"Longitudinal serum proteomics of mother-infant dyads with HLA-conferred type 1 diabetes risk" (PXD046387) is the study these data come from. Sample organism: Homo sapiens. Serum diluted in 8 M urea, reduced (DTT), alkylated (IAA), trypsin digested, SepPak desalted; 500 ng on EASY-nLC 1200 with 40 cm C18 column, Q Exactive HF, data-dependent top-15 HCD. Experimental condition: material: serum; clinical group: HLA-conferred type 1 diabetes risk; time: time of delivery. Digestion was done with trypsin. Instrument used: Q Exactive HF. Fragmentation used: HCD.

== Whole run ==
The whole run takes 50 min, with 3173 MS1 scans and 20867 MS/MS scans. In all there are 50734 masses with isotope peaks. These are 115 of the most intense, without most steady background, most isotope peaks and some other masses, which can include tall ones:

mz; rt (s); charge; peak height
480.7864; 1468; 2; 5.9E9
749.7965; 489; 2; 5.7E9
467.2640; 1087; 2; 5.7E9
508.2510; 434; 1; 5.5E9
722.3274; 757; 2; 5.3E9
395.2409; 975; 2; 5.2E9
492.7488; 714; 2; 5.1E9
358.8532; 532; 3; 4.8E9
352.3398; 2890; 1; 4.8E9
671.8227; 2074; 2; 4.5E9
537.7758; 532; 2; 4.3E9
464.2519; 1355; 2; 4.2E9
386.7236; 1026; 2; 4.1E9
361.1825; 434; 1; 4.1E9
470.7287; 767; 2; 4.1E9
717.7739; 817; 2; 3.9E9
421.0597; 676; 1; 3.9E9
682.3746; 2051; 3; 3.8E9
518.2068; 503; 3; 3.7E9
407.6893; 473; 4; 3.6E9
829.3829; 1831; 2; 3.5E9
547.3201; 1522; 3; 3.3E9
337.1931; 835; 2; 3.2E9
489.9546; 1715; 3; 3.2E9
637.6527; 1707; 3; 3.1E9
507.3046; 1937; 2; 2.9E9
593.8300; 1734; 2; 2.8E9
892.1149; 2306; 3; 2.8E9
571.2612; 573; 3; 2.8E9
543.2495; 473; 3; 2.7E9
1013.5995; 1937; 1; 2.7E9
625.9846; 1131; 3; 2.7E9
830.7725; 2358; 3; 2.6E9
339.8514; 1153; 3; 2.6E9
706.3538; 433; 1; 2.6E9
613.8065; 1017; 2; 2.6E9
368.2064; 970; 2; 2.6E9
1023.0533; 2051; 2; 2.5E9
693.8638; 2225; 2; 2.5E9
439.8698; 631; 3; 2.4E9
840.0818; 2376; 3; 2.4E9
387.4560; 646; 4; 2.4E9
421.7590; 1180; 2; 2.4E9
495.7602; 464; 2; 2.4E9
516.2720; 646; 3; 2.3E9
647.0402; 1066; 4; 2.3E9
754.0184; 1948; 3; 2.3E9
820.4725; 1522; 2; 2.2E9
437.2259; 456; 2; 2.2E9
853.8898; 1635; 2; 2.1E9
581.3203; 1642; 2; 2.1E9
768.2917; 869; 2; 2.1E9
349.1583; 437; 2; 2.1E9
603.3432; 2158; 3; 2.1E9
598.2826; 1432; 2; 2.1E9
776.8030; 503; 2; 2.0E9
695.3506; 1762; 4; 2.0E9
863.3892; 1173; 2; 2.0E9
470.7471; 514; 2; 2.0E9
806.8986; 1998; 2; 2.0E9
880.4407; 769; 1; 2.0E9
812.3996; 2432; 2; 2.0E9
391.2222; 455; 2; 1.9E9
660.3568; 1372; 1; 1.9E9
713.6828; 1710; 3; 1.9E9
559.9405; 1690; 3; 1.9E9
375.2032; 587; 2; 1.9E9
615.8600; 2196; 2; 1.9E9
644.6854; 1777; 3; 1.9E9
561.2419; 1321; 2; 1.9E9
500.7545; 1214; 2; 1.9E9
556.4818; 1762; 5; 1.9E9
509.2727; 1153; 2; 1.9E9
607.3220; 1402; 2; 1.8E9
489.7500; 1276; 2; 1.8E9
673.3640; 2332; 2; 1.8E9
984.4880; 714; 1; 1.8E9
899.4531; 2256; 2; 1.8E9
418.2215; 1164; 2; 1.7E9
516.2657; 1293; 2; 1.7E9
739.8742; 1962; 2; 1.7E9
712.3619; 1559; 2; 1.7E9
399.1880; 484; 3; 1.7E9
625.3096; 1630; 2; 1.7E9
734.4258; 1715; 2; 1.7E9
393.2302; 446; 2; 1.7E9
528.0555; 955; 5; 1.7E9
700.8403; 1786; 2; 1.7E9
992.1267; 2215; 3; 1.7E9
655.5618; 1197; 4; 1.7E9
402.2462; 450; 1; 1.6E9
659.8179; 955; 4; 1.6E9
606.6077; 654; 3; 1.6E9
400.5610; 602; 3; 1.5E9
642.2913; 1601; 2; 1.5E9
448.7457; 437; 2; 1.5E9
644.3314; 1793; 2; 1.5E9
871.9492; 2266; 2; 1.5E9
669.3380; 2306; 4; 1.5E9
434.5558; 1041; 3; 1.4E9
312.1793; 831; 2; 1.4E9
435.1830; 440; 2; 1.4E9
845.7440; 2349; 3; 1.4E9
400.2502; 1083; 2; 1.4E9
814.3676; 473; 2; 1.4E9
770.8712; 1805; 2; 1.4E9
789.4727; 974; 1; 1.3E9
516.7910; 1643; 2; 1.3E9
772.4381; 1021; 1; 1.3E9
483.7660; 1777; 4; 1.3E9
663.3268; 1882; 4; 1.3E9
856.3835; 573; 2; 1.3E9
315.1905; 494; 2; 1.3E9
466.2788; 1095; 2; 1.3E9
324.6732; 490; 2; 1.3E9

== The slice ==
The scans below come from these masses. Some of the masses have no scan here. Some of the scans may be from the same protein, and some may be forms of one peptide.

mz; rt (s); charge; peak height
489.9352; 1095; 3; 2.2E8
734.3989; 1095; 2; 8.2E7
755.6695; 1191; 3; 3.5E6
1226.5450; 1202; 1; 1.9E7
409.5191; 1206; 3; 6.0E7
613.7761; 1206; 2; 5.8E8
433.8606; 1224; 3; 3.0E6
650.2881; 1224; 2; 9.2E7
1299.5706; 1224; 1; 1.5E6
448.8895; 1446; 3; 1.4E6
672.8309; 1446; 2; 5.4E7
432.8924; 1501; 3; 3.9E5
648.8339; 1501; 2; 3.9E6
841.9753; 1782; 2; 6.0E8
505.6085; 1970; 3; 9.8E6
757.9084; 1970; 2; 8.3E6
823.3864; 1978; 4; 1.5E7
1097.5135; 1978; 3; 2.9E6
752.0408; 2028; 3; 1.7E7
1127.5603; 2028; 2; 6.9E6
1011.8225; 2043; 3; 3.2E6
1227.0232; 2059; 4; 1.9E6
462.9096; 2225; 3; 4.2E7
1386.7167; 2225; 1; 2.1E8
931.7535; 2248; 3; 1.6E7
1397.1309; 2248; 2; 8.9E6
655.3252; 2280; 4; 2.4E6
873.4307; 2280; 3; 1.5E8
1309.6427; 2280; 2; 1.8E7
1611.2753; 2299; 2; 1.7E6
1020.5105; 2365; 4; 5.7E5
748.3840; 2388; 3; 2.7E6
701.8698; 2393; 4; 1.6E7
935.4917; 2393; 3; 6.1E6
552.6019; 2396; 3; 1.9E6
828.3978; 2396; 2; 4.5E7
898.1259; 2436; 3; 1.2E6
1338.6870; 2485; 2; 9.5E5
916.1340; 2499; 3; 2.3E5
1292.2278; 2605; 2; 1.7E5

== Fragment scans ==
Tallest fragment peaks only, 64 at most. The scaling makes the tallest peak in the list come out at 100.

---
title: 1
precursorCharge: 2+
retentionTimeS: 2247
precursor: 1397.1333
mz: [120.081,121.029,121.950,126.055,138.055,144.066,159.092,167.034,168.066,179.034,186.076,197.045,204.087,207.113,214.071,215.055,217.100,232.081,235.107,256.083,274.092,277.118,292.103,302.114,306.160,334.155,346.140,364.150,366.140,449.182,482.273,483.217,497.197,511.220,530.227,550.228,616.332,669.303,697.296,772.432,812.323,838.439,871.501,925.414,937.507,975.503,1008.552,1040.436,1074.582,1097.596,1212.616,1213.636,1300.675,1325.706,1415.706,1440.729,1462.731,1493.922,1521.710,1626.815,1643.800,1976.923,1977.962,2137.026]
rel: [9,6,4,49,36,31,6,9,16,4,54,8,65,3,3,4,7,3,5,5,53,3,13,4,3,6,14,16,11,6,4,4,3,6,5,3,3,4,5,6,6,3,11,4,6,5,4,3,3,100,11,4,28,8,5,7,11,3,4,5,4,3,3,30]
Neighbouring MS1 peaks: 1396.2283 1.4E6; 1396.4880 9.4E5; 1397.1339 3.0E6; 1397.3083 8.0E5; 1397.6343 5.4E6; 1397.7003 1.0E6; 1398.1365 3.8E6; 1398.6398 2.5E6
Peak annotations: 616.33 = y7; 772.43 = y8; 871.50 = y9; 1097.60 = y11; 1212.62 = y12; 1325.71 = y13; 1440.73 = y14; 1626.82 = y15; 235.11 = b2; 364.15 = b3; 511.22 = b4; 697.30 = b5; 812.32 = b6; 925.41 = b7; 1040.44 = b8; 1521.71 = b12; 1976.92 = b17; 217.10 = b2-H2O; 346.14 = b3-H2O; 207.11 = a2; 669.30 = a5; 138.06 = ox HexNAc fragment; 144.07 = ox HexNAc fragment; 168.07 = ox HexNAc-2H2O; 186.08 = ox HexNAc-H2O; 204.09 = ox HexNAc; 274.09 = ox NeuAc-H2O; 292.10 = ox NeuAc; 366.14 = ox HexHexNAc; 2137.03 = Y0; 277.12 = int. EF; 302.11 = int. WD; 306.16 = int. FW-CO; 334.16 = int. FW; 449.18 = int. FWD; 482.27 = int. PEVR; 530.23 = int. WDLD; 550.23 = int. SEFW; 120.08 = F immonium; 159.09 = W immonium
Ranking:
  FSEFWDLDPEVRPTSAVAA plus O-linked sugar of composition HexNAc1Hex1NeuAc1 (+656.228 Da), site not determined | 0.90
Protein: Apolipoprotein C-III (APOC3, P02656)

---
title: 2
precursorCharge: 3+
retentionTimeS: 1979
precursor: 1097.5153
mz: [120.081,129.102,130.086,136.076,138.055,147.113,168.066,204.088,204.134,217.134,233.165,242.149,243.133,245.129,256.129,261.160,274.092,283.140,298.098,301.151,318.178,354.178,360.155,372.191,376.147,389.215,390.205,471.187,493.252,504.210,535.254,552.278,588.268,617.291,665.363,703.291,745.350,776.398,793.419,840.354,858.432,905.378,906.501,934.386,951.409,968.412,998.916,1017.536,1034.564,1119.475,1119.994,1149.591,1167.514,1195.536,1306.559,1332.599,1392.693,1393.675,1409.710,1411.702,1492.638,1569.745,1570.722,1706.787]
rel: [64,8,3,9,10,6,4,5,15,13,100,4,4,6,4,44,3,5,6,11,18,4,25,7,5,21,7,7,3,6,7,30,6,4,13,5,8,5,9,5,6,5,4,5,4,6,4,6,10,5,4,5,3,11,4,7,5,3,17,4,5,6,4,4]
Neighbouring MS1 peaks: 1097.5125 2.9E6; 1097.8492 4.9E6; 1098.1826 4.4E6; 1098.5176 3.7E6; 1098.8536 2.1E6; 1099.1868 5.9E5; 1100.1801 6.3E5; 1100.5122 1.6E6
Peak annotations: 147.11 = y1; 204.13 = y2; 318.18 = y3; 389.22 = y4; 552.28 = y5; 665.36 = y6; 793.42 = y7; 906.50 = y8; 1034.56 = y9; 1149.59 = y10; 1409.71 = y12; 1569.75 = y13; 1706.79 = y14; 261.16 = b2; 390.21 = b3; 129.10 = y1-H2O; 130.09 = y1-NH3; 301.15 = y3-NH3; 535.25 = y5-NH3; 776.40 = y7-NH3; 1017.54 = y9-NH3; 1392.69 = y12-NH3; 372.19 = b3-H2O; 233.17 = a2; 217.13 = int. PF-CO; 242.15 = int. QL; 243.13 = int. LE; 245.13 = int. PF; 298.10 = int. HC[Carbamidomethyl]; 360.16 = int. PFD; 493.25 = int. HQQV; 504.21 = int. PYDQ; 588.27 = int. PFDID; 617.29 = int. PYDQL; 703.29 = int. PFDIDD; 745.35 = int. PYDQLQ; 120.08 = F immonium; 136.08 = Y immonium
Ranking:
  FLEPFDIDDHQQVHC[Carbamidomethyl]PYDQLQIYANGK | 0.99
Protein: Complement C1r subcomponent (C1R, P00736)

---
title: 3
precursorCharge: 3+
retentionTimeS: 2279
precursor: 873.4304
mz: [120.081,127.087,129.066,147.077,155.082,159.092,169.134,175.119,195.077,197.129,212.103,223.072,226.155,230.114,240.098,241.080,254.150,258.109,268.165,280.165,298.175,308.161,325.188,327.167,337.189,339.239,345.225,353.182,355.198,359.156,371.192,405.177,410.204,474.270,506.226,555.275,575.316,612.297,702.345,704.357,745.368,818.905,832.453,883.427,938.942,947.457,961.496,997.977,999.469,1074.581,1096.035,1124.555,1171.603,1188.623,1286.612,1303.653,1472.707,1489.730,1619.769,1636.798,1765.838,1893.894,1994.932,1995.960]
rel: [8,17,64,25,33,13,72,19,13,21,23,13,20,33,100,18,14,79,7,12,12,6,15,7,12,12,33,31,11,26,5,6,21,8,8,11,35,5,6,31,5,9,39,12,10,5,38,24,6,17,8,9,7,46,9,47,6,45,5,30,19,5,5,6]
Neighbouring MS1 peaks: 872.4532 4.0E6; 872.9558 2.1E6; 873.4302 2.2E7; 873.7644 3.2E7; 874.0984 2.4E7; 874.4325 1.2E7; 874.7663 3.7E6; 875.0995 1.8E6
Peak annotations: 175.12 = y1; 345.23 = y3; 474.27 = y4; 575.32 = y5; 704.36 = y6; 832.45 = y7; 961.50 = y8; 1074.58 = y9; 1188.62 = y10; 1303.65 = y11; 1489.73 = y12; 745.37 = y12^2; 1636.80 = y13; 818.91 = y13^2; 1765.84 = y14; 883.43 = y14^2; 1893.89 = y15; 947.46 = y15^2; 1994.93 = y16; 997.98 = y16^2; 1096.04 = y18^2; 1124.56 = y19^2; 258.11 = b2; 371.19 = b3; 1171.60 = y10-NH3; 1472.71 = y12-NH3; 1619.77 = y13-NH3; 938.94 = y15-NH3^2; 240.10 = b2-H2O; 241.08 = b2-NH3; 353.18 = b3-H2O; 410.20 = b4-H2O; 230.11 = a2; 127.09 = int. GP-CO; 155.08 = int. GP; 169.13 = int. PV-CO; 197.13 = int. PV; 254.15 = int. GPV; 268.17 = int. LGP; 280.17 = int. PVT-H2O; 298.18 = int. PVT; 355.20 = int. GPVT; 359.16 = int. TQE; 405.18 = int. QEF; 506.23 = int. TQEF; 555.28 = int. PVTQE; 702.35 = int. PVTQEF; 120.08 = F immonium; 159.09 = W immonium
Ranking:
  EQLGPVTQEFWDNLEKETEGLR | 0.99
Protein: Apolipoprotein A-I (APOA1, P02647)

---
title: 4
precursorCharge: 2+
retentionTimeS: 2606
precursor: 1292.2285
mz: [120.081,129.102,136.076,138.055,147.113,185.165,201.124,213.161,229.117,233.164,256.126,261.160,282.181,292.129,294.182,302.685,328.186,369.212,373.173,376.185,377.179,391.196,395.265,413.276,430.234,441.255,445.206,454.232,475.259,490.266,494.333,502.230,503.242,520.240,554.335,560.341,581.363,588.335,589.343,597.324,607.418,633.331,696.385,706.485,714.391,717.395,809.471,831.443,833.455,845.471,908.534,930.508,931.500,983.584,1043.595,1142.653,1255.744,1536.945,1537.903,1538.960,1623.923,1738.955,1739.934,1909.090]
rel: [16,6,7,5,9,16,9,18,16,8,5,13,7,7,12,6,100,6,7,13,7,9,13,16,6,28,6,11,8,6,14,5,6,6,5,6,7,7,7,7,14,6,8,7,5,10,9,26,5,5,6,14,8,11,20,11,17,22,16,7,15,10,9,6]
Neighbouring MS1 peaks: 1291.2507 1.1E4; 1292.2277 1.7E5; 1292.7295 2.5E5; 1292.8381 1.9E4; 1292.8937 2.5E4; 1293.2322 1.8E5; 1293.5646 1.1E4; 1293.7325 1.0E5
Peak annotations: 147.11 = y1; 294.18 = y2; 441.26 = y3; 554.34 = y4; 717.40 = y5; 831.44 = y6; 930.51 = y7; 1043.60 = y8; 1142.65 = y9; 1255.74 = y10; 1536.95 = y13; 1623.92 = y14; 1738.96 = y15; 1909.09 = y17; 213.16 = b2; 328.19 = b3; 588.34 = b5; 845.47 = b8; 129.10 = y1-H2O; 714.39 = b7-H2O; 185.17 = a2; 560.34 = a5; 201.12 = int. DL-CO; 229.12 = int. DL; 233.16 = int. LF-CO; 261.16 = int. LF; 282.18 = int. PAI; 292.13 = int. FSG; 369.21 = int. SPAI; 373.17 = int. SGLD; 376.19 = int. DLF; 377.18 = int. VNY; 391.20 = int. NYI; 395.27 = int. PAIL; 490.27 = int. LVNY; 494.33 = int. PAILV; 607.42 = int. PAILVL; 120.08 = F immonium; 136.08 = Y immonium
Ranking:
  IVDLFSGLDSPAILVLVNYIFFK | 0.99
Protein: Corticosteroid-binding globulin (SERPINA6, P08185)

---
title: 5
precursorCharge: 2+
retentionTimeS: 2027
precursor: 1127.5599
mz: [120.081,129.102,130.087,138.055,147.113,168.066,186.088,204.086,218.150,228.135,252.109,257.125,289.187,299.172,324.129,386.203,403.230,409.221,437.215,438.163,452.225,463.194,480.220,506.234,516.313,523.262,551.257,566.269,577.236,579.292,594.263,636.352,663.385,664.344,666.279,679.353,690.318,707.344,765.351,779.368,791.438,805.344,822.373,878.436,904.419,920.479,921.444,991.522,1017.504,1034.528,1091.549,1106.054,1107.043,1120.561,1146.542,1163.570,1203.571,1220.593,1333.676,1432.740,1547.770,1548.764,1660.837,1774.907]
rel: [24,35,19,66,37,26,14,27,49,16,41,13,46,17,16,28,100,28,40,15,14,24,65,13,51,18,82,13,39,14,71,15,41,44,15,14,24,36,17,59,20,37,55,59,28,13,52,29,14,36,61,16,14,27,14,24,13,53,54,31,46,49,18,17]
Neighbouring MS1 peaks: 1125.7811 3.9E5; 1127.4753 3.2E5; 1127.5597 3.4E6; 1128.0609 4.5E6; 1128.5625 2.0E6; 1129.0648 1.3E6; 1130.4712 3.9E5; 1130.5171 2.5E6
Peak annotations: 147.11 = y1; 218.15 = y2; 289.19 = y3; 403.23 = y4; 516.31 = y5; 663.39 = y6; 791.44 = y7; 920.48 = y8; 1091.55 = y10; 1333.68 = y12; 1432.74 = y13; 1547.77 = y14; 1774.91 = y16; 480.22 = b4; 594.26 = b5; 707.34 = b6; 822.37 = b7; 921.44 = b8; 1034.53 = b9; 1163.57 = b10; 1220.59 = b11; 130.09 = y1-NH3; 386.20 = y4-NH3; 577.24 = b5-NH3; 690.32 = b6-NH3; 805.34 = b7-NH3; 904.42 = b8-NH3; 1017.50 = b9-NH3; 1146.54 = b10-NH3; 1203.57 = b11-NH3; 129.10 = a1; 452.23 = a4; 566.27 = a5; 679.35 = a6; 186.09 = int. NA; 228.14 = int. NI; 252.11 = int. HN; 257.13 = int. NAA; 299.17 = int. INA; 324.13 = int. GEH; 120.08 = F immonium; 1548.76 = y14+i
Ranking:
  [Carbamyl]-LGEHNIDVLEGNEQFINAAK | 0.85
Protein: Trypsin (P00761, Sus scrofa), a common contaminant

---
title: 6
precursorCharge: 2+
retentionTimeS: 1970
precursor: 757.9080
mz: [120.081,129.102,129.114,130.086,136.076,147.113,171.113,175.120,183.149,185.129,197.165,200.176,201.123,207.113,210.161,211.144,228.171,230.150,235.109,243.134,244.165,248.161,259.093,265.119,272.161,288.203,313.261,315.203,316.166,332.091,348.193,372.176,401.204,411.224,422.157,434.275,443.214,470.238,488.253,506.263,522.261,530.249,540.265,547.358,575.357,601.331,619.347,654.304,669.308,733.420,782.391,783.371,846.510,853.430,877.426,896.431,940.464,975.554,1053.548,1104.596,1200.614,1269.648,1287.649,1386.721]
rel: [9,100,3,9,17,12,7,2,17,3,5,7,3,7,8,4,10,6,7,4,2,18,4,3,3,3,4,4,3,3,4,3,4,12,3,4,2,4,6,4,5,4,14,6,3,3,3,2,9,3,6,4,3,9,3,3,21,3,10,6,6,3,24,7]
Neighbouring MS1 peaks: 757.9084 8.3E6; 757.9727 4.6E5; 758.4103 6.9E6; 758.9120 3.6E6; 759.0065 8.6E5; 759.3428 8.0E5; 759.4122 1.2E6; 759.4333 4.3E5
Peak annotations: 147.11 = y1; 248.16 = y2; 411.22 = y3; 540.27 = y4; 669.31 = y5; 782.39 = y6; 853.43 = y7; 940.46 = y8; 1053.55 = y9; 1200.61 = y10; 1287.65 = y11; 1386.72 = y12; 228.17 = b2; 315.20 = b3; 575.36 = b5; 733.42 = b7; 846.51 = b8; 975.55 = b9; 1104.60 = b10; 129.10 = y1-H2O; 130.09 = y1-NH3; 230.15 = y2-H2O; 522.26 = y4-H2O; 1269.65 = y11-H2O; 210.16 = b2-H2O; 211.14 = b2-NH3; 200.18 = a2; 547.36 = a5; 185.13 = int. AL; 201.12 = int. LS; 207.11 = int. SF-CO; 235.11 = int. SF; 243.13 = int. LE; 259.09 = int. EE; 265.12 = int. YT; 272.16 = int. LSA; 348.19 = int. SFL; 372.18 = int. LEE; 401.20 = int. SALE; 422.16 = int. EEY; 443.21 = int. ALEE; 120.08 = F immonium; 136.08 = Y immonium
Ranking:
  KVSFLSALEEYTK | 0.99
Protein: Apolipoprotein A-I (APOA1, P02647)

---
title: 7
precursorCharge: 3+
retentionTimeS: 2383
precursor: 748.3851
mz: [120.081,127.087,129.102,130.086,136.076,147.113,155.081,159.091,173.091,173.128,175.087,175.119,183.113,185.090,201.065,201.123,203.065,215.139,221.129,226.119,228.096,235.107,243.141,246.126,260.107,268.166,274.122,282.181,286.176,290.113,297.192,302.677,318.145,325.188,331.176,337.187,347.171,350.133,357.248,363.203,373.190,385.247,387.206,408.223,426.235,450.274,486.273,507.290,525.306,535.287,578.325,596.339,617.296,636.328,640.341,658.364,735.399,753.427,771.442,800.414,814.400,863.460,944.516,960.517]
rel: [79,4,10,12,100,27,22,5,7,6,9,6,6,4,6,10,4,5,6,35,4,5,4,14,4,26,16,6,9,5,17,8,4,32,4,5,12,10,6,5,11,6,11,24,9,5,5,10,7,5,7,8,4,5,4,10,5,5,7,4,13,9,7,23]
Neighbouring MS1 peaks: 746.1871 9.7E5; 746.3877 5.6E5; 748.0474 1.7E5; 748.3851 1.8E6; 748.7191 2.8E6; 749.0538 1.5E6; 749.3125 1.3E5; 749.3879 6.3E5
Peak annotations: 147.11 = y1; 535.29 = y4; 636.33 = y5; 735.40 = y6; 863.46 = y8; 960.52 = y9; 173.09 = b2; 286.18 = b3; 385.25 = b4; 658.36 = b6; 771.44 = b7; 129.10 = y1-H2O; 130.09 = y1-NH3; 347.17 = y2-H2O; 155.08 = b2-H2O; 268.17 = b3-H2O; 640.34 = b6-H2O; 753.43 = b7-H2O; 357.25 = a4; 173.13 = int. IS-CO; 183.11 = int. IS-H2O; 201.12 = int. IS; 203.07 = int. SD; 215.14 = int. TL; 226.12 = int. PGA; 246.13 = int. C[Carbamidomethyl]L-CO; 260.11 = int. VC[Carbamidomethyl]; 274.12 = int. C[Carbamidomethyl]L; 290.11 = int. AW[Dioxidation]; 318.15 = int. YPG; 325.19 = int. PGAV; 350.13 = int. SDF; 373.19 = int. LVC[Carbamidomethyl]; 387.21 = int. C[Carbamidomethyl]LI; 426.24 = int. PGAVT; 486.27 = int. LVC[Carbamidomethyl]L; 525.31 = int. PGAVTV; 120.08 = F immonium; 136.08 = Y immonium; 159.09 = W immonium
Ranking:
  ATLVC[Carbamidomethyl]LISDFYPGAVTVAW[Dioxidation]K | 0.90
Protein: Immunoglobulin lambda-1 light chain (P0DOX8) (or a close relative)

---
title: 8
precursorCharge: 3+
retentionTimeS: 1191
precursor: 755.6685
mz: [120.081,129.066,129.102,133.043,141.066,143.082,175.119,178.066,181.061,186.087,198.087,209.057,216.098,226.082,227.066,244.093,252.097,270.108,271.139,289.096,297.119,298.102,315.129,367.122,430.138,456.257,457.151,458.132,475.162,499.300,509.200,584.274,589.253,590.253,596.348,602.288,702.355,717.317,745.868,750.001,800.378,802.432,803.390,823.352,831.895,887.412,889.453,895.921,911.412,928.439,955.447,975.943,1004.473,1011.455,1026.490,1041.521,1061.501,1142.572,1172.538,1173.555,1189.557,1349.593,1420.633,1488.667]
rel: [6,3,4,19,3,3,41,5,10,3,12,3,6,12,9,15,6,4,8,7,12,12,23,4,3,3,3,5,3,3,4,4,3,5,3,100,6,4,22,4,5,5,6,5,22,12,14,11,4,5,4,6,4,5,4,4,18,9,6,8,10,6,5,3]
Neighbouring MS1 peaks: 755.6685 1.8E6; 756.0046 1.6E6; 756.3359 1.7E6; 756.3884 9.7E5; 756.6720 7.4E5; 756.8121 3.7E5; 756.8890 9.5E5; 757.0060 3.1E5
Peak annotations: 175.12 = y1; 602.29 = y5; 717.32 = y6; 702.36 = y13^2; 745.87 = y14^2; 803.39 = y15^2; 831.90 = y16^2; 895.92 = y17^2; 975.94 = y18^2; 1011.46 = y19^2; 244.09 = b2; 315.13 = b3; 475.16 = b4; 584.27 = y5-H2O; 955.45 = y8-NH3; 1026.49 = y9-NH3; 1173.56 = y10-NH3; 887.41 = y17-NH3^2; 226.08 = b2-H2O; 227.07 = b2-NH3; 297.12 = b3-H2O; 298.10 = b3-NH3; 457.15 = b4-H2O; 458.13 = b4-NH3; 823.35 = b16-H2O^2; 216.10 = a2; 750.00 = parent-NH3^3; 186.09 = int. QG; 289.10 = int. C[Carbamidomethyl]Q; 120.08 = F immonium; 133.04 = C(cam) immonium
Ranking:
  QDAC[Carbamidomethyl]QGDSGGVFAVRDPNTDR | 0.99
Protein: Complement C1r subcomponent (C1R, P00736)
Probable co-eluting peptide: AAQVTIQSSGTFSSK (2+, m/z 756.39): 143.08 = b2; 271.14 = b3; 800.38 = y8; 928.44 = y9; 1041.52 = y10; 1142.57 = y11

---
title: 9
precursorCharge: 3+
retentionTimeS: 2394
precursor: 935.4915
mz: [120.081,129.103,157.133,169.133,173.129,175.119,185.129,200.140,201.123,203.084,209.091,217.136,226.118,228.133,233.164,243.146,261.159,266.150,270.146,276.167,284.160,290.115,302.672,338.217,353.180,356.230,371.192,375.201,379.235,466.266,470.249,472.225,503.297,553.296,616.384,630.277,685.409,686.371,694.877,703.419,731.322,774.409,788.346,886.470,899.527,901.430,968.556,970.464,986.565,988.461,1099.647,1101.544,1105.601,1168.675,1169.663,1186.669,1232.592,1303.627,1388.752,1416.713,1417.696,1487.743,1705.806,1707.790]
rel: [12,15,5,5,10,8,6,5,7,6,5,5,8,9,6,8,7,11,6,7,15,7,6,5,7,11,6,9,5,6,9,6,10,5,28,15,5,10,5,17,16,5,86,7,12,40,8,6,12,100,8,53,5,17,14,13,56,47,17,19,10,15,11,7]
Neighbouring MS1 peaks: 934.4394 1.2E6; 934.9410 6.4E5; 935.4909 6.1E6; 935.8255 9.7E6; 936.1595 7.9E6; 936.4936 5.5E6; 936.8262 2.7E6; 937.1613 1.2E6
Peak annotations: 175.12 = y1; 276.17 = y2; 470.25 = y4; 630.28 = y5; 731.32 = y6; 788.35 = y7; 901.43 = y8; 988.46 = y9; 1101.54 = y10; 1232.59 = y11; 1303.63 = y12; 1416.71 = y13; 1487.74 = y14; 1705.81 = y16; 243.15 = b2; 356.23 = b3; 503.30 = b4; 616.38 = b5; 703.42 = b6; 899.53 = b8; 986.57 = b9; 1099.65 = b10; 1186.67 = b11; 1388.75 = b13; 694.88 = b13^2; 970.46 = y9-H2O; 226.12 = b2-NH3; 338.22 = b3-H2O; 685.41 = b6-H2O; 968.56 = b9-H2O; 1168.68 = b11-H2O; 1169.66 = b11-NH3; 686.37 = b13-NH3^2; 157.13 = int. AL-CO; 173.13 = int. IS-CO; 185.13 = int. AL; 200.14 = int. NI-CO; 201.12 = int. IS; 203.08 = int. MA; 228.13 = int. NI; 233.16 = int. IF-CO; 261.16 = int. IF; 266.15 = int. SPV-H2O; 284.16 = int. SPV; 290.12 = int. SMA; 371.19 = int. SPVS; 375.20 = int. NIF; 120.08 = F immonium
Ranking:
  KNIFISPVSISMALAMLSLGTC[Carbamidomethyl]GHTR | 0.99
Protein: Corticosteroid-binding globulin (SERPINA6, P08185)

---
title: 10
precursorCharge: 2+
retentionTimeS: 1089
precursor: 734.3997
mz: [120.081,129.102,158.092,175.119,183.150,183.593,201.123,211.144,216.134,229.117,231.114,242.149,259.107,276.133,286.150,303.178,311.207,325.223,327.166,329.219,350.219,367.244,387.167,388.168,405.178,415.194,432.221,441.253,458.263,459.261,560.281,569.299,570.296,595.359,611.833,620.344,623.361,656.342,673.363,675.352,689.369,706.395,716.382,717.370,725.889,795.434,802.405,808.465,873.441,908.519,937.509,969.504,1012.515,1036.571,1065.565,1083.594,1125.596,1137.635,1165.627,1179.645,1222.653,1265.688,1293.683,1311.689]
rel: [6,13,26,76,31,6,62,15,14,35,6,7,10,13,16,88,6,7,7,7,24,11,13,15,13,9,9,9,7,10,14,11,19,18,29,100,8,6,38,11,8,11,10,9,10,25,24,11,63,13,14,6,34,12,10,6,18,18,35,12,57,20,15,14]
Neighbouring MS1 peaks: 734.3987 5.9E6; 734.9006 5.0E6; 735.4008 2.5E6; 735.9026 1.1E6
Peak annotations: 175.12 = y1; 303.18 = y3; 432.22 = y4; 560.28 = y5; 673.36 = y6; 802.41 = y7; 873.44 = y8; 620.34 = y11^2; 229.12 = b2; 595.36 = b5; 795.43 = b7; 908.52 = b8; 1036.57 = b9; 1165.63 = b10; 1222.65 = b11; 611.83 = b11^2; 1293.68 = b12; 158.09 = y1-NH3; 286.15 = y3-NH3; 415.19 = y4-NH3; 656.34 = y6-NH3; 1012.52 = y9-NH3; 1125.60 = y10-NH3; 201.12 = a2; 1265.69 = a12; 725.89 = parent-NH3^2; 183.15 = int. PL-CO; 211.14 = int. PL; 242.15 = int. LQ; 367.24 = int. PLR
Ranking:
  VEPLRAELQEGAR | 0.99
Protein: Apolipoprotein A-I (APOA1, P02647)

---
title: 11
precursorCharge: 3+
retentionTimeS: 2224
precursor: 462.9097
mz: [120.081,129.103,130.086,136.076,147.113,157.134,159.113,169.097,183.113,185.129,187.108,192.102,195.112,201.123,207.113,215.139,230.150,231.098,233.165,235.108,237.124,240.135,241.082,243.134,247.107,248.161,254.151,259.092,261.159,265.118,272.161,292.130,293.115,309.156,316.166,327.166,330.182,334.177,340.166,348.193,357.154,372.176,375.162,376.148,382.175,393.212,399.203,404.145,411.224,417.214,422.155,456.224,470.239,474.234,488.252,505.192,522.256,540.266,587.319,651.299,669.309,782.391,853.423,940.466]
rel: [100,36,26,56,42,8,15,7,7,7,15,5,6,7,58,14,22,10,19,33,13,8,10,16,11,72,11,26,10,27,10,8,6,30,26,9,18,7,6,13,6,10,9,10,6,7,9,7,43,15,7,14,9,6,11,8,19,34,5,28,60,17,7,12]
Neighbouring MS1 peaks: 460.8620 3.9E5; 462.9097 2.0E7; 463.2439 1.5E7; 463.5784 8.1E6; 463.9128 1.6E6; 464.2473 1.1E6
Relative to scan 6, this peptide measures about 128.09 Da lighter. The peaks in common include that scan's y1, y2, y3, y4, y5, y6, y7 and y8. Moved by the same mass: scan 6's b3 to 187.11 (b2 here).
Peak annotations: 147.11 = y1; 248.16 = y2; 411.22 = y3; 540.27 = y4; 669.31 = y5; 782.39 = y6; 853.42 = y7; 940.47 = y8; 187.11 = b2; 334.18 = b3; 129.10 = y1-H2O; 130.09 = y1-NH3; 230.15 = y2-H2O; 393.21 = y3-H2O; 522.26 = y4-H2O; 651.30 = y5-H2O; 169.10 = b2-H2O; 316.17 = b3-H2O; 587.32 = b6-H2O; 159.11 = a2; 157.13 = int. AL-CO; 183.11 = int. LS-H2O; 185.13 = int. AL; 201.12 = int. LS; 207.11 = int. SF-CO; 215.14 = int. LE-CO; 231.10 = int. EE-CO; 233.17 = int. FL-CO; 235.11 = int. SF; 237.12 = int. YT-CO; 241.08 = int. EE-H2O; 243.13 = int. LE; 247.11 = int. YT-H2O; 254.15 = int. LSA-H2O; 259.09 = int. EE; 261.16 = int. FL; 265.12 = int. YT; 272.16 = int. LSA; 293.12 = int. EY; 330.18 = int. SFL-H2O; 348.19 = int. SFL; 372.18 = int. LEE; 404.15 = int. EEY-H2O; 422.16 = int. EEY; 120.08 = F immonium; 136.08 = Y immonium
Ranking:
  VSFLSALEEYTK | 0.99
Protein: Apolipoprotein A-I (APOA1, P02647)

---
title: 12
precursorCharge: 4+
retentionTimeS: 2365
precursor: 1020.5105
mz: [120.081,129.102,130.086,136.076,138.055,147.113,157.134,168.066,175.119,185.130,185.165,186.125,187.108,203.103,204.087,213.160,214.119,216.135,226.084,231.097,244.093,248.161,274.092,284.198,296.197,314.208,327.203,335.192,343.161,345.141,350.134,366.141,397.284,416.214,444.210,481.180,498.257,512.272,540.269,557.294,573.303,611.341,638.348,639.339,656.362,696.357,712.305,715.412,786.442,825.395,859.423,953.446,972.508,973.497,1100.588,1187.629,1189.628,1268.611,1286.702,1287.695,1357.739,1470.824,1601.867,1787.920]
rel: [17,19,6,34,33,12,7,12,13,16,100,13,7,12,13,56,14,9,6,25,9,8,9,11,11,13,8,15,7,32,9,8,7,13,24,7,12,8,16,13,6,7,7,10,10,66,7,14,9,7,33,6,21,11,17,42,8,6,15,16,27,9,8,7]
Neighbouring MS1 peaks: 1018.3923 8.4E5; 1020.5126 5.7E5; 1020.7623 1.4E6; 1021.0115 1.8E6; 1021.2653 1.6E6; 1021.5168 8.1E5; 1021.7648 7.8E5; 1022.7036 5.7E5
Peak annotations: 147.11 = y1; 248.16 = y2; 335.19 = y3; 498.26 = y4; 696.36 = y6; 859.42 = y7; 972.51 = y8; 1187.63 = y10; 1286.70 = y11; 1357.74 = y12; 1470.82 = y13; 1601.87 = y14; 1787.92 = y16; 213.16 = b2; 314.21 = b3; 557.29 = b5; 656.36 = b6; 129.10 = y1-H2O; 130.09 = y1-NH3; 296.20 = b3-H2O; 540.27 = b5-NH3; 638.35 = b6-H2O; 639.34 = b6-NH3; 185.17 = a2; 157.13 = int. LA-CO; 185.13 = int. LA; 186.13 = int. NV-CO; 187.11 = int. VS; 203.10 = int. TE-CO; 214.12 = int. NV; 216.14 = int. SK; 226.08 = int. EN-H2O; 231.10 = int. TE; 244.09 = int. EN; 284.20 = int. LAV; 327.20 = int. NVI; 343.16 = int. ENV; 345.14 = int. TEN; 350.13 = int. YGE; 444.21 = int. TENV; 481.18 = int. EMYG; 120.08 = F immonium; 136.08 = Y immonium; 1287.70 = y11+i
Ranking:
  VITENVIVDC[Carbamidomethyl]SHIQFLEMYGEMLAVSKLYPTYSTK | 0.99
Protein: Phosphatidylinositol-glycan-specific phospholipase D (GPLD1, P80108)

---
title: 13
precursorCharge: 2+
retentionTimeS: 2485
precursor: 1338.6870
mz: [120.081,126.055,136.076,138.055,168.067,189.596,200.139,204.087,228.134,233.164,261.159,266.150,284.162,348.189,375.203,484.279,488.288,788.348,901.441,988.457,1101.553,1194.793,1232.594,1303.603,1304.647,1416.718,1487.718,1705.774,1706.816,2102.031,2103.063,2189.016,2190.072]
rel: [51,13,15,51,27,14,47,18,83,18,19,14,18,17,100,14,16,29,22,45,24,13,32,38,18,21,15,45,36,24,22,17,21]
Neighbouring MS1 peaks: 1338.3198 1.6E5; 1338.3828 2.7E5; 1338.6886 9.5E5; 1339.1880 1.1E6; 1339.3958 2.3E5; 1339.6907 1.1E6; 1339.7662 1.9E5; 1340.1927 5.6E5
Relative to scan 9, this peptide measures about 128.09 Da lighter. Recurring here: that scan's y7, y8, y9, y10, y11, y12, y13 and y14. Shifted by that mass: that scan's b3 to 228.13 (b2 here), b4 to 375.20 (b3 here), b5 to 488.29 (b4 here).
Peak annotations: 788.35 = y7; 901.44 = y8; 988.46 = y9; 1101.55 = y10; 1232.59 = y11; 1303.60 = y12; 1416.72 = y13; 1487.72 = y14; 2102.03 = y20; 228.13 = b2; 375.20 = b3; 488.29 = b4; 2190.07 = b21-NH3; 200.14 = a2; 233.16 = int. IF-CO; 261.16 = int. IF; 266.15 = int. SPV-H2O; 284.16 = int. SPV; 484.28 = int. PVSIS; 120.08 = F immonium
Ranking:
  NIFISPVSISMALAMLSLGTC[Carbamidomethyl]GHTR | 0.99
Protein: Corticosteroid-binding globulin (SERPINA6, P08185)

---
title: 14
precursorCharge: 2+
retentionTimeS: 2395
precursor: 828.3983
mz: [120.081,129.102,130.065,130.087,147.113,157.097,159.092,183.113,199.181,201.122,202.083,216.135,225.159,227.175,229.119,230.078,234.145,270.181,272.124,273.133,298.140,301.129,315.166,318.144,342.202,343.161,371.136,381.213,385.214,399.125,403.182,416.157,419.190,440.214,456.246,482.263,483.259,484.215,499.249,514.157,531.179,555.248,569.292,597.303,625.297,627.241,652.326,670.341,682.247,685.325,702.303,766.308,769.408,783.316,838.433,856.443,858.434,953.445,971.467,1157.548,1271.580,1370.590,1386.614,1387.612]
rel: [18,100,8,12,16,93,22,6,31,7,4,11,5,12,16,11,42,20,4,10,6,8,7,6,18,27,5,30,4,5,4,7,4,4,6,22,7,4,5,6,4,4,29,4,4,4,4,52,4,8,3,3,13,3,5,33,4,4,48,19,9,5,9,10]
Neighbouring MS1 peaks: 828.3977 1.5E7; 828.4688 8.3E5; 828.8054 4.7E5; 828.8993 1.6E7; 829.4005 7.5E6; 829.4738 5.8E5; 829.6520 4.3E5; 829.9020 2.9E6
Peak annotations: 147.11 = y1; 234.15 = y2; 381.21 = y3; 482.26 = y4; 569.29 = y5; 670.34 = y6; 769.41 = y7; 856.44 = y8; 971.47 = y9; 1157.55 = y10; 1271.58 = y11; 1386.61 = y12; 157.10 = b1; 270.18 = b2; 499.25 = b4; 685.33 = b5; 130.09 = y1-NH3; 216.14 = y2-H2O; 652.33 = y6-H2O; 838.43 = y8-H2O; 129.10 = a1; 183.11 = int. VT-H2O; 201.12 = int. VT; 202.08 = int. DN-CO; 229.12 = int. LD; 230.08 = int. DN; 273.13 = int. NW-CO; 301.13 = int. NW; 343.16 = int. LDN; 403.18 = int. DSVT; 416.16 = int. DNW; 531.18 = int. DNWD; 120.08 = F immonium; 159.09 = W immonium; 1387.61 = y12+i
Ranking:
  [Carbamyl]-LLDNWDSVTSTFSK | 0.90
Protein: Apolipoprotein A-I (APOA1, P02647)

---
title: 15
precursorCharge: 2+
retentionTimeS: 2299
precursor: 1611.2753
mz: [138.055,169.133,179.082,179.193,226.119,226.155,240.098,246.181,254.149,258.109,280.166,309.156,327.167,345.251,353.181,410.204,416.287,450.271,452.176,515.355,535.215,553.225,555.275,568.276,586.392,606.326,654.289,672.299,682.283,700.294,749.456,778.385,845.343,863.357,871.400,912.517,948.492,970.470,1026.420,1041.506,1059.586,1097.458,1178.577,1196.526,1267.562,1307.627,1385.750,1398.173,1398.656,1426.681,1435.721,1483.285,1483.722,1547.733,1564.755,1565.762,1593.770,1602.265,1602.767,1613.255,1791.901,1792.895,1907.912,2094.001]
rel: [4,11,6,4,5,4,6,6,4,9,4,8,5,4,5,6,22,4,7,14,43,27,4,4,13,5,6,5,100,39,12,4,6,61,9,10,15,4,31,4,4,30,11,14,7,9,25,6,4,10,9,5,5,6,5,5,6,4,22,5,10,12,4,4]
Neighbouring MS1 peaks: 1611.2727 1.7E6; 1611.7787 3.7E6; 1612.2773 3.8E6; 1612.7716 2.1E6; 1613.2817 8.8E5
Compared with scan 3, the neutral mass is about 603.27 Da heavier. Recurring here: that scan's b2. Moved by the same mass: scan 3's y1 to 778.39 (y6 here), y3 to 948.49 (y8 here), y5 to 1178.58 (y10 here), y6 to 1307.63 (y11 here), y7 to 1435.72 (y12 here).
Peak annotations: 778.39 = y6; 948.49 = y8; 1178.58 = y10; 1307.63 = y11; 1435.72 = y12; 1564.76 = y13; 1791.90 = y15; 258.11 = b2; 1547.73 = y13-NH3; 240.10 = b2-H2O; 353.18 = b3-H2O; 410.20 = b4-H2O; 606.33 = b6-H2O; 1602.27 = parent-H2O^2; 1602.77 = parent-NH3^2; 1565.76 = y13+i; 1792.90 = y15+i
Ranking:
  EQLGPVTQEFWDNLEKETEGLRQEMSK | 0.90
Protein: Apolipoprotein A-I (APOA1, P02647)

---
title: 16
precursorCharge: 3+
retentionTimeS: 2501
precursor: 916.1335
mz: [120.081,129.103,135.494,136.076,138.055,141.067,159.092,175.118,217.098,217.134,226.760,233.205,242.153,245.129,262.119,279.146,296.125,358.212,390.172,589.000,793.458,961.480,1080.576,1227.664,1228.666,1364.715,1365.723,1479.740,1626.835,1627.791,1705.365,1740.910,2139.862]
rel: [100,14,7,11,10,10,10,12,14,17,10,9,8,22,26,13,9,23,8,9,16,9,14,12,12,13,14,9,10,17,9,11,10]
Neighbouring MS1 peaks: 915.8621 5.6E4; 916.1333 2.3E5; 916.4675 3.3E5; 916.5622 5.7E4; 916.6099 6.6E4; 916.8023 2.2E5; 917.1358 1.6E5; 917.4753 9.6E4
Peak annotations: 175.12 = y1; 793.46 = y7; 1080.58 = y9; 1227.66 = y10; 1364.72 = y11; 1479.74 = y12; 1626.84 = y13; 262.12 = b2; 390.17 = b3; 217.13 = int. PF-CO; 245.13 = int. PF; 358.21 = int. PFI; 120.08 = F immonium; 159.09 = W immonium; 1228.67 = y10+i; 1365.72 = y11+i
Ranking:
  FNQPFIIM[Oxidation]IFDHFTWSSLFLAR | 0.90
Protein: Corticosteroid-binding globulin (SERPINA6, P08185)

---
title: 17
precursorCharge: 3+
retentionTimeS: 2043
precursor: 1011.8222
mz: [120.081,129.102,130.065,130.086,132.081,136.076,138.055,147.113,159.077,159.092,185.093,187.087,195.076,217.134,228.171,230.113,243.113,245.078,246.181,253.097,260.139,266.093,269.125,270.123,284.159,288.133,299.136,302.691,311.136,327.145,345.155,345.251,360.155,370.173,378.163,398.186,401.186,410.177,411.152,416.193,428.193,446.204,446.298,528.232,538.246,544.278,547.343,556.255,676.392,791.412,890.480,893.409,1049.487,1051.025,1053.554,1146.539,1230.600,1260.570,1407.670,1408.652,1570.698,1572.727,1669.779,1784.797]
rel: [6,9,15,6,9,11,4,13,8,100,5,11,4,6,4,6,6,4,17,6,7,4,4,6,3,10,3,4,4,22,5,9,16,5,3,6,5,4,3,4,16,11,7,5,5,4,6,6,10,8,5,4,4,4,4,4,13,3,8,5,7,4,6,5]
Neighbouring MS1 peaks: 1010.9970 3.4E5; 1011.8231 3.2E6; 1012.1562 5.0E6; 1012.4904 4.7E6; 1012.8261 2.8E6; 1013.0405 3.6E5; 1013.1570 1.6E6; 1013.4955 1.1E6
Peak annotations: 147.11 = y1; 246.18 = y2; 345.25 = y3; 446.30 = y4; 547.34 = y5; 676.39 = y6; 791.41 = y7; 890.48 = y8; 1053.55 = y9; 1572.73 = y13; 1051.03 = y18^2; 1230.60 = y21^2; 159.08 = b2; 345.16 = b3; 446.20 = b4; 129.10 = y1-H2O; 130.09 = y1-NH3; 228.17 = y2-H2O; 327.15 = b3-H2O; 428.19 = b4-H2O; 556.26 = b5-H2O; 230.11 = int. TQ; 245.08 = int. DE; 260.14 = int. TW-CO; 270.12 = int. TW-H2O; 288.13 = int. TW; 311.14 = int. FY; 360.16 = int. PFD; 378.16 = int. YVD; 416.19 = int. WTQ; 544.28 = int. PFDLA; 120.08 = F immonium; 136.08 = Y immonium; 159.09 = W immonium
Ranking:
  GTWTQPFDLASTREENFYVDETTVVK | 0.99
Protein: Corticosteroid-binding globulin (SERPINA6, P08185)

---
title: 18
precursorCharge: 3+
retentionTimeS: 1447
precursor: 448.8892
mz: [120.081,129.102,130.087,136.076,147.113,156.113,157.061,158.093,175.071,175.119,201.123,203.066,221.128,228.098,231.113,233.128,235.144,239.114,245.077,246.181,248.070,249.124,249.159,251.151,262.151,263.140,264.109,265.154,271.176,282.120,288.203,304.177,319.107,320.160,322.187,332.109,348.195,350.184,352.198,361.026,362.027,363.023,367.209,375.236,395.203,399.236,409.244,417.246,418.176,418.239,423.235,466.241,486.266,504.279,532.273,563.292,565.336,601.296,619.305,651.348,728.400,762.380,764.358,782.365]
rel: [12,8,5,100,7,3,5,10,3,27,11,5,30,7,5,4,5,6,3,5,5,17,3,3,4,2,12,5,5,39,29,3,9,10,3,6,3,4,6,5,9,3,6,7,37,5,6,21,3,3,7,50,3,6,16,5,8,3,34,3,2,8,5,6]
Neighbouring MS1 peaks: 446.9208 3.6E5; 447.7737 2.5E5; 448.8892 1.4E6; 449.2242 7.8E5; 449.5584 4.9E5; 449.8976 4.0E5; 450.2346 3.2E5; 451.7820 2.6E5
Peak annotations: 175.12 = y1; 288.20 = y2; 417.25 = y3; 532.27 = y4; 619.31 = y5; 782.37 = y6; 282.12 = b2; 395.20 = b3; 466.24 = b4; 563.29 = b5; 158.09 = y1-NH3; 271.18 = y2-NH3; 399.24 = y3-H2O; 601.30 = y5-H2O; 764.36 = y6-H2O; 264.11 = b2-H2O; 367.21 = a3; 175.07 = int. SD-CO; 203.07 = int. SD; 245.08 = int. DE; 251.15 = int. HL; 322.19 = int. HLA; 332.11 = int. SDE; 136.08 = Y immonium
Ranking:
  [Carbamyl]-THLAPYSDELR | 0.90
Protein: Apolipoprotein A-I (APOA1, P02647)

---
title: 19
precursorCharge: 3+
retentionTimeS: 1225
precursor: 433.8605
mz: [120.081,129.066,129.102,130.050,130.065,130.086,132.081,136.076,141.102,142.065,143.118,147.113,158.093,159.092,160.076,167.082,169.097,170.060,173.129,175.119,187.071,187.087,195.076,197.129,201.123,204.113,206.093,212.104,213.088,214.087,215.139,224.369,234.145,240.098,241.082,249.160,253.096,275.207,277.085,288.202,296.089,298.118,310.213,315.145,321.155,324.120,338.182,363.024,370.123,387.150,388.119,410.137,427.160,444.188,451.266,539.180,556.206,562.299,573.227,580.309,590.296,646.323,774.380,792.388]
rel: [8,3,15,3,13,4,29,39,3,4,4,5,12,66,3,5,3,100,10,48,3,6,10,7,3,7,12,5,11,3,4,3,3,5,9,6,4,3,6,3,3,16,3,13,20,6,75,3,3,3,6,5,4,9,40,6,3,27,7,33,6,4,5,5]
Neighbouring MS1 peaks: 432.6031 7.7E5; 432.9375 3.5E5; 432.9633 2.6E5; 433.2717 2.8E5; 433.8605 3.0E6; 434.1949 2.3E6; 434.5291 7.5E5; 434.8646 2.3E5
Peak annotations: 175.12 = y1; 338.18 = y2; 451.27 = y3; 580.31 = y4; 315.15 = b2; 444.19 = b3; 573.23 = b4; 158.09 = y1-NH3; 321.16 = y2-NH3; 562.30 = y4-H2O; 792.39 = y6-CH4SO; 298.12 = b2-NH3; 427.16 = b3-NH3; 556.21 = b4-NH3; 277.09 = int. EM[Oxidation]; 387.15 = int. QEE; 136.08 = Y immonium; 159.09 = W immonium
Ranking:
  WQEEM[Oxidation]ELYR | 0.99
Protein: Apolipoprotein A-I (APOA1, P02647)

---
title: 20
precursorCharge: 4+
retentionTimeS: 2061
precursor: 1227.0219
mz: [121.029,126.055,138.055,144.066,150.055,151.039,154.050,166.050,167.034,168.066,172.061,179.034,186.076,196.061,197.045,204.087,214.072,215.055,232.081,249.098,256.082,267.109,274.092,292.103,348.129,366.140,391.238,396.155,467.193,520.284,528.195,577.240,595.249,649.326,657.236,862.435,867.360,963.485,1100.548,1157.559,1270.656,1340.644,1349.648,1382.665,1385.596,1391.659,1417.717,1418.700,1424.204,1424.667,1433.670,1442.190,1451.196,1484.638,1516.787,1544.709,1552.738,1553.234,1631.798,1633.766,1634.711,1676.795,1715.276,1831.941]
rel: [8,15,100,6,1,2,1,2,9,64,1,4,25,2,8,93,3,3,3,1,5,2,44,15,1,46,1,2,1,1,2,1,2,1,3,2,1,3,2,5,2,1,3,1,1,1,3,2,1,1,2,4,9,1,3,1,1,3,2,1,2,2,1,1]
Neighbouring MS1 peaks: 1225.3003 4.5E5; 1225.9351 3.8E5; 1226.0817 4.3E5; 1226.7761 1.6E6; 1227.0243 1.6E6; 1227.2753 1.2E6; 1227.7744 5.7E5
Peak annotations: 391.24 = y3; 520.28 = y4; 649.33 = y5; 862.44 = y7; 963.49 = y8; 1100.55 = y9; 1157.56 = y10; 1270.66 = y11; 1417.72 = y12; 1516.79 = y13; 1631.80 = y14; 1831.94 = y16; 267.11 = b2; 396.16 = b3; 467.19 = b4; 595.25 = b5; 867.36 = b8; 249.10 = b2-H2O; 577.24 = b5-H2O; 138.06 = ox HexNAc fragment; 144.07 = ox HexNAc fragment; 168.07 = ox HexNAc-2H2O; 186.08 = ox HexNAc-H2O; 204.09 = ox HexNAc; 274.09 = ox NeuAc-H2O; 292.10 = ox NeuAc; 366.14 = ox HexHexNAc; 528.20 = ox Hex2HexNAc; 657.24 = ox HexHexNAcNeuAc; 1349.65 = Y0^2; 1451.20 = Y1^2; 1552.74 = Y2^2; 1633.77 = Y3^2; 1553.23 = Y2^2+i
Ranking:
  EHEAQSN[Glycan:HexNAc4Hex5NeuAc2]ASLDVFLGHTNVEELMK selected as M+2 | 0.90
Protein: Complement C1r subcomponent (C1R, P00736)

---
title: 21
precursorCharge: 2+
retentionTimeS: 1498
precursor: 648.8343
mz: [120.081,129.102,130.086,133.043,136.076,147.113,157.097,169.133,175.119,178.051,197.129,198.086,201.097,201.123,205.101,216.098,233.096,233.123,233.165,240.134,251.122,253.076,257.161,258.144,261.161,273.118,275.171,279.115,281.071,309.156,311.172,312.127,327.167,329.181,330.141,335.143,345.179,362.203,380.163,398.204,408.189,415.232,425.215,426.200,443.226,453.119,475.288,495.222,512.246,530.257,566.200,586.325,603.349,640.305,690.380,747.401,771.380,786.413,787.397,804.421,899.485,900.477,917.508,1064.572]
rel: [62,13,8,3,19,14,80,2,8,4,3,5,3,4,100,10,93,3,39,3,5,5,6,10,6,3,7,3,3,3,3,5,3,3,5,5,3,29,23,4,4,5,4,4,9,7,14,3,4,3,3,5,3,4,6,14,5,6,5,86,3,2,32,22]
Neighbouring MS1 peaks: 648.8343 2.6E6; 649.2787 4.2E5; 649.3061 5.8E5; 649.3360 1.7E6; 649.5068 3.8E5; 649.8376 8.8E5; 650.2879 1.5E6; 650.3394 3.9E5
Peak annotations: 147.11 = y1; 275.17 = y2; 362.20 = y3; 475.29 = y4; 603.35 = y5; 690.38 = y6; 747.40 = y7; 804.42 = y8; 917.51 = y9; 1064.57 = y10; 233.10 = b2; 380.16 = b3; 129.10 = y1-H2O; 130.09 = y1-NH3; 257.16 = y2-H2O; 258.14 = y2-NH3; 345.18 = y3-NH3; 586.33 = y5-NH3; 786.41 = y8-H2O; 787.40 = y8-NH3; 900.48 = y9-NH3; 205.10 = a2; 198.09 = int. SQ-H2O; 201.12 = int. LS; 216.10 = int. SQ; 233.17 = int. FI-CO; 251.12 = int. MF-CO; 261.16 = int. FI; 273.12 = int. GSQ; 279.12 = int. MF; 311.17 = int. SQL-H2O; 329.18 = int. SQL; 330.14 = int. GGSQ; 120.08 = F immonium
Ranking:
  TMFIGGSQLSQK | 0.99
Protein: Phosphatidylinositol-glycan-specific phospholipase D (GPLD1, P80108)

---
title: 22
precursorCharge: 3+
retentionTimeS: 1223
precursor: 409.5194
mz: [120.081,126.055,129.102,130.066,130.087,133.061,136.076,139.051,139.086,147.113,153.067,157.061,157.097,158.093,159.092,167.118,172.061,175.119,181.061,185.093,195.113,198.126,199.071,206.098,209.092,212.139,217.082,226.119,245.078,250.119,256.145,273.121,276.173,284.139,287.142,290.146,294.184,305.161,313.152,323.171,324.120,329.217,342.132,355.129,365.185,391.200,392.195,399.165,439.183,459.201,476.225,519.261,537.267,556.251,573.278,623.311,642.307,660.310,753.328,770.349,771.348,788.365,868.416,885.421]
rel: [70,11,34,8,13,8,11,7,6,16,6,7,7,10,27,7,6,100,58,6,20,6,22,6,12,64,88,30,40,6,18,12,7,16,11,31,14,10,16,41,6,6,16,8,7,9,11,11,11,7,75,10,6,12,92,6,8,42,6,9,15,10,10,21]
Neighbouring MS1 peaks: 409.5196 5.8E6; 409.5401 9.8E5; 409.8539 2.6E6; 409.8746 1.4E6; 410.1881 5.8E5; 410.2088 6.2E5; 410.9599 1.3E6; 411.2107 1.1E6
Peak annotations: 175.12 = y1; 290.15 = y2; 476.23 = y3; 573.28 = y4; 287.14 = y4^2; 660.31 = y5; 788.37 = y6; 885.42 = y7; 245.08 = b2; 342.13 = b3; 439.18 = b4; 158.09 = y1-NH3; 273.12 = y2-NH3; 459.20 = y3-NH3; 771.35 = y6-NH3; 324.12 = b3-H2O; 217.08 = a2; 157.10 = int. SP-CO; 167.12 = int. PP-CO; 185.09 = int. SP; 195.11 = int. PP; 198.13 = int. PQ-CO; 226.12 = int. PQ; 256.15 = int. PW-CO; 284.14 = int. PW; 313.15 = int. PQS; 323.17 = int. PPQ; 399.17 = int. PWD; 159.09 = W immonium
Ranking:
  DEPPQSPWDR | 0.99
Protein: Apolipoprotein A-I (APOA1, P02647)

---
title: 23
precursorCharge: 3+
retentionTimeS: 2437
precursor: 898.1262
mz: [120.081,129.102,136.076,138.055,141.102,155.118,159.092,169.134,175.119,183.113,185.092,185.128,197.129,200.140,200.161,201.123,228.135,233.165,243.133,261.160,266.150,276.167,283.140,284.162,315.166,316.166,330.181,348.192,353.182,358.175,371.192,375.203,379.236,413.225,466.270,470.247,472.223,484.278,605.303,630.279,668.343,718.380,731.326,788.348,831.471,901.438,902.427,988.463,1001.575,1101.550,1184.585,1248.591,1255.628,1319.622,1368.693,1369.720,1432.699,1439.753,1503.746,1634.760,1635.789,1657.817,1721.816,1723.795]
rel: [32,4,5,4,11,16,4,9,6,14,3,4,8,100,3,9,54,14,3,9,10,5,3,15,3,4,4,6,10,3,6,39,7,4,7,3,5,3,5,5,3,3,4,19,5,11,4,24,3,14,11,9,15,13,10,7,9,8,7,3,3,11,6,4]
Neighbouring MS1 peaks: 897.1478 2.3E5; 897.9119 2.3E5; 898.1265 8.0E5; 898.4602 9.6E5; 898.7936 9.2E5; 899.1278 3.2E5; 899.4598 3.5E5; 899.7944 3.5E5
Compared with scan 13, the neutral mass is about 16.00 Da heavier. Recurring here: scan 13's b2, b3, y7, y8, y9 and y10. Moved by the same mass: that scan's y11 to 1248.59, y12 to 1319.62, y13 to 1432.70, y14 to 1503.75.
Peak annotations: 175.12 = y1; 276.17 = y2; 413.23 = y3; 470.25 = y4; 630.28 = y5; 731.33 = y6; 788.35 = y7; 901.44 = y8; 988.46 = y9; 1101.55 = y10; 1248.59 = y11; 1319.62 = y12; 1432.70 = y13; 1503.75 = y14; 1721.82 = y16; 228.14 = b2; 375.20 = b3; 1184.59 = y11-CH4SO; 1255.63 = y12-CH4SO; 1439.75 = y14-CH4SO; 1657.82 = y16-CH4SO; 358.18 = b3-NH3; 200.14 = a2; 169.13 = int. PV-CO; 183.11 = int. IS-H2O; 185.09 = int. SP; 185.13 = int. AL; 197.13 = int. PV; 201.12 = int. IS; 233.17 = int. IF-CO; 261.16 = int. IF; 266.15 = int. SPV-H2O; 284.16 = int. SPV; 330.18 = int. FIS-H2O; 348.19 = int. FIS; 371.19 = int. SPVS; 484.28 = int. PVSIS; 120.08 = F immonium
Ranking:
  NIFISPVSISMALAM[Oxidation]LSLGTC[Carbamidomethyl]GHTR | 0.99
Protein: Corticosteroid-binding globulin (SERPINA6, P08185)

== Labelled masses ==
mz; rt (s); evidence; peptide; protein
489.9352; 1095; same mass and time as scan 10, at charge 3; VEPLRAELQEGAR; APOA1
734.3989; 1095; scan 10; VEPLRAELQEGAR; APOA1
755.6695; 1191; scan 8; QDAC[Carbamidomethyl]QGDSGGVFAVRDPNTDR; C1R
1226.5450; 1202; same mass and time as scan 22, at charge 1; DEPPQSPWDR; APOA1
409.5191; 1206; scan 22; DEPPQSPWDR; APOA1
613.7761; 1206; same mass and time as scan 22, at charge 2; DEPPQSPWDR; APOA1
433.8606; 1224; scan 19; WQEEM[Oxidation]ELYR; APOA1
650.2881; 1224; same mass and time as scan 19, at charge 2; WQEEM[Oxidation]ELYR; APOA1
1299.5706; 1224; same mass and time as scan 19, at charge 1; WQEEM[Oxidation]ELYR; APOA1
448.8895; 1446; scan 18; [Carbamyl]-THLAPYSDELR; APOA1
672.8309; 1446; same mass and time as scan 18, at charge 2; [Carbamyl]-THLAPYSDELR; APOA1
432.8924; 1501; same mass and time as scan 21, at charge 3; TMFIGGSQLSQK; GPLD1
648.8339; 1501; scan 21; TMFIGGSQLSQK; GPLD1
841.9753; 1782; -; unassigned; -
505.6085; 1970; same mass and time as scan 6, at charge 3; KVSFLSALEEYTK; APOA1
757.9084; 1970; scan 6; KVSFLSALEEYTK; APOA1
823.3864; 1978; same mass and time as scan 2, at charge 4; FLEPFDIDDHQQVHC[Carbamidomethyl]PYDQLQIYANGK; C1R
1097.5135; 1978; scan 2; FLEPFDIDDHQQVHC[Carbamidomethyl]PYDQLQIYANGK; C1R
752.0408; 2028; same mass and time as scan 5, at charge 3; [Carbamyl]-LGEHNIDVLEGNEQFINAAK; Trypsin (P00761) of Sus scrofa, a contaminant
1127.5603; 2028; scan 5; [Carbamyl]-LGEHNIDVLEGNEQFINAAK; Trypsin (P00761) of Sus scrofa, a contaminant
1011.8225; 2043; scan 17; GTWTQPFDLASTREENFYVDETTVVK; SERPINA6
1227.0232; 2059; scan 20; EHEAQSN[Glycan:HexNAc4Hex5NeuAc2]ASLDVFLGHTNVEELMK selected as M+2; C1R
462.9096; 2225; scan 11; VSFLSALEEYTK; APOA1
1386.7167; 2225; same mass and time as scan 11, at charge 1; VSFLSALEEYTK; APOA1
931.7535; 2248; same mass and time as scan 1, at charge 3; FSEFWDLDPEVRPTSAVAA, carrying O-linked sugar of composition HexNAc1Hex1NeuAc1 (+656.228 Da) at an undetermined site; APOC3
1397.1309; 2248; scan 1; FSEFWDLDPEVRPTSAVAA + O-linked sugar of composition HexNAc1Hex1NeuAc1 (+656.228 Da) (site open); APOC3
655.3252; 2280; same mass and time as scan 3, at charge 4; EQLGPVTQEFWDNLEKETEGLR; APOA1
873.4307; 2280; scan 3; EQLGPVTQEFWDNLEKETEGLR; APOA1
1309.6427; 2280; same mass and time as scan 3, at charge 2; EQLGPVTQEFWDNLEKETEGLR; APOA1
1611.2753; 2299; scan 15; EQLGPVTQEFWDNLEKETEGLRQEMSK; APOA1
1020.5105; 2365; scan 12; VITENVIVDC[Carbamidomethyl]SHIQFLEMYGEMLAVSKLYPTYSTK; GPLD1
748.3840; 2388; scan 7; ATLVC[Carbamidomethyl]LISDFYPGAVTVAW[Dioxidation]K; Immunoglobulin lambda-1 light chain (P0DOX8) (or a close relative)
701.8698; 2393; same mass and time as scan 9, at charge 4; KNIFISPVSISMALAMLSLGTC[Carbamidomethyl]GHTR; SERPINA6
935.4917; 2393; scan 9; KNIFISPVSISMALAMLSLGTC[Carbamidomethyl]GHTR; SERPINA6
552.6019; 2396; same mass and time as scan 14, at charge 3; [Carbamyl]-LLDNWDSVTSTFSK; APOA1
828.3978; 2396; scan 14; [Carbamyl]-LLDNWDSVTSTFSK; APOA1
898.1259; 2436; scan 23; NIFISPVSISMALAM[Oxidation]LSLGTC[Carbamidomethyl]GHTR; SERPINA6
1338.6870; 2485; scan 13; NIFISPVSISMALAMLSLGTC[Carbamidomethyl]GHTR; SERPINA6
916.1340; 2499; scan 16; FNQPFIIM[Oxidation]IFDHFTWSSLFLAR; SERPINA6
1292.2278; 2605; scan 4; IVDLFSGLDSPAILVLVNYIFFK; SERPINA6

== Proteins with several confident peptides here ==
- Scans 2, 8 and 20: 3 peptides of Complement C1r subcomponent (C1R, P00736). These scans cover residues 236-262, 508-531 and 647-667 of its 705 residues.
- Scans 3, 6, 10, 11, 14, 15, 18, 19 and 22: 9 peptides of Apolipoprotein A-I (APOA1, P02647). These scans cover residues 25-34, 70-83, 86-112, 132-140, 143-155, 185-195 and 250-262 of its 267 residues.
- Scans 4, 9, 13, 16, 17 and 23: 5 peptides of Corticosteroid-binding globulin (SERPINA6, P08185). These scans cover residues 61-86, 182-230 and 379-400 of its 405 residues.
- Scans 12 and 21: 2 peptides of Phosphatidylinositol-glycan-specific phospholipase D (GPLD1, P80108). These scans cover residues 201-235 and 352-363 of its 840 residues.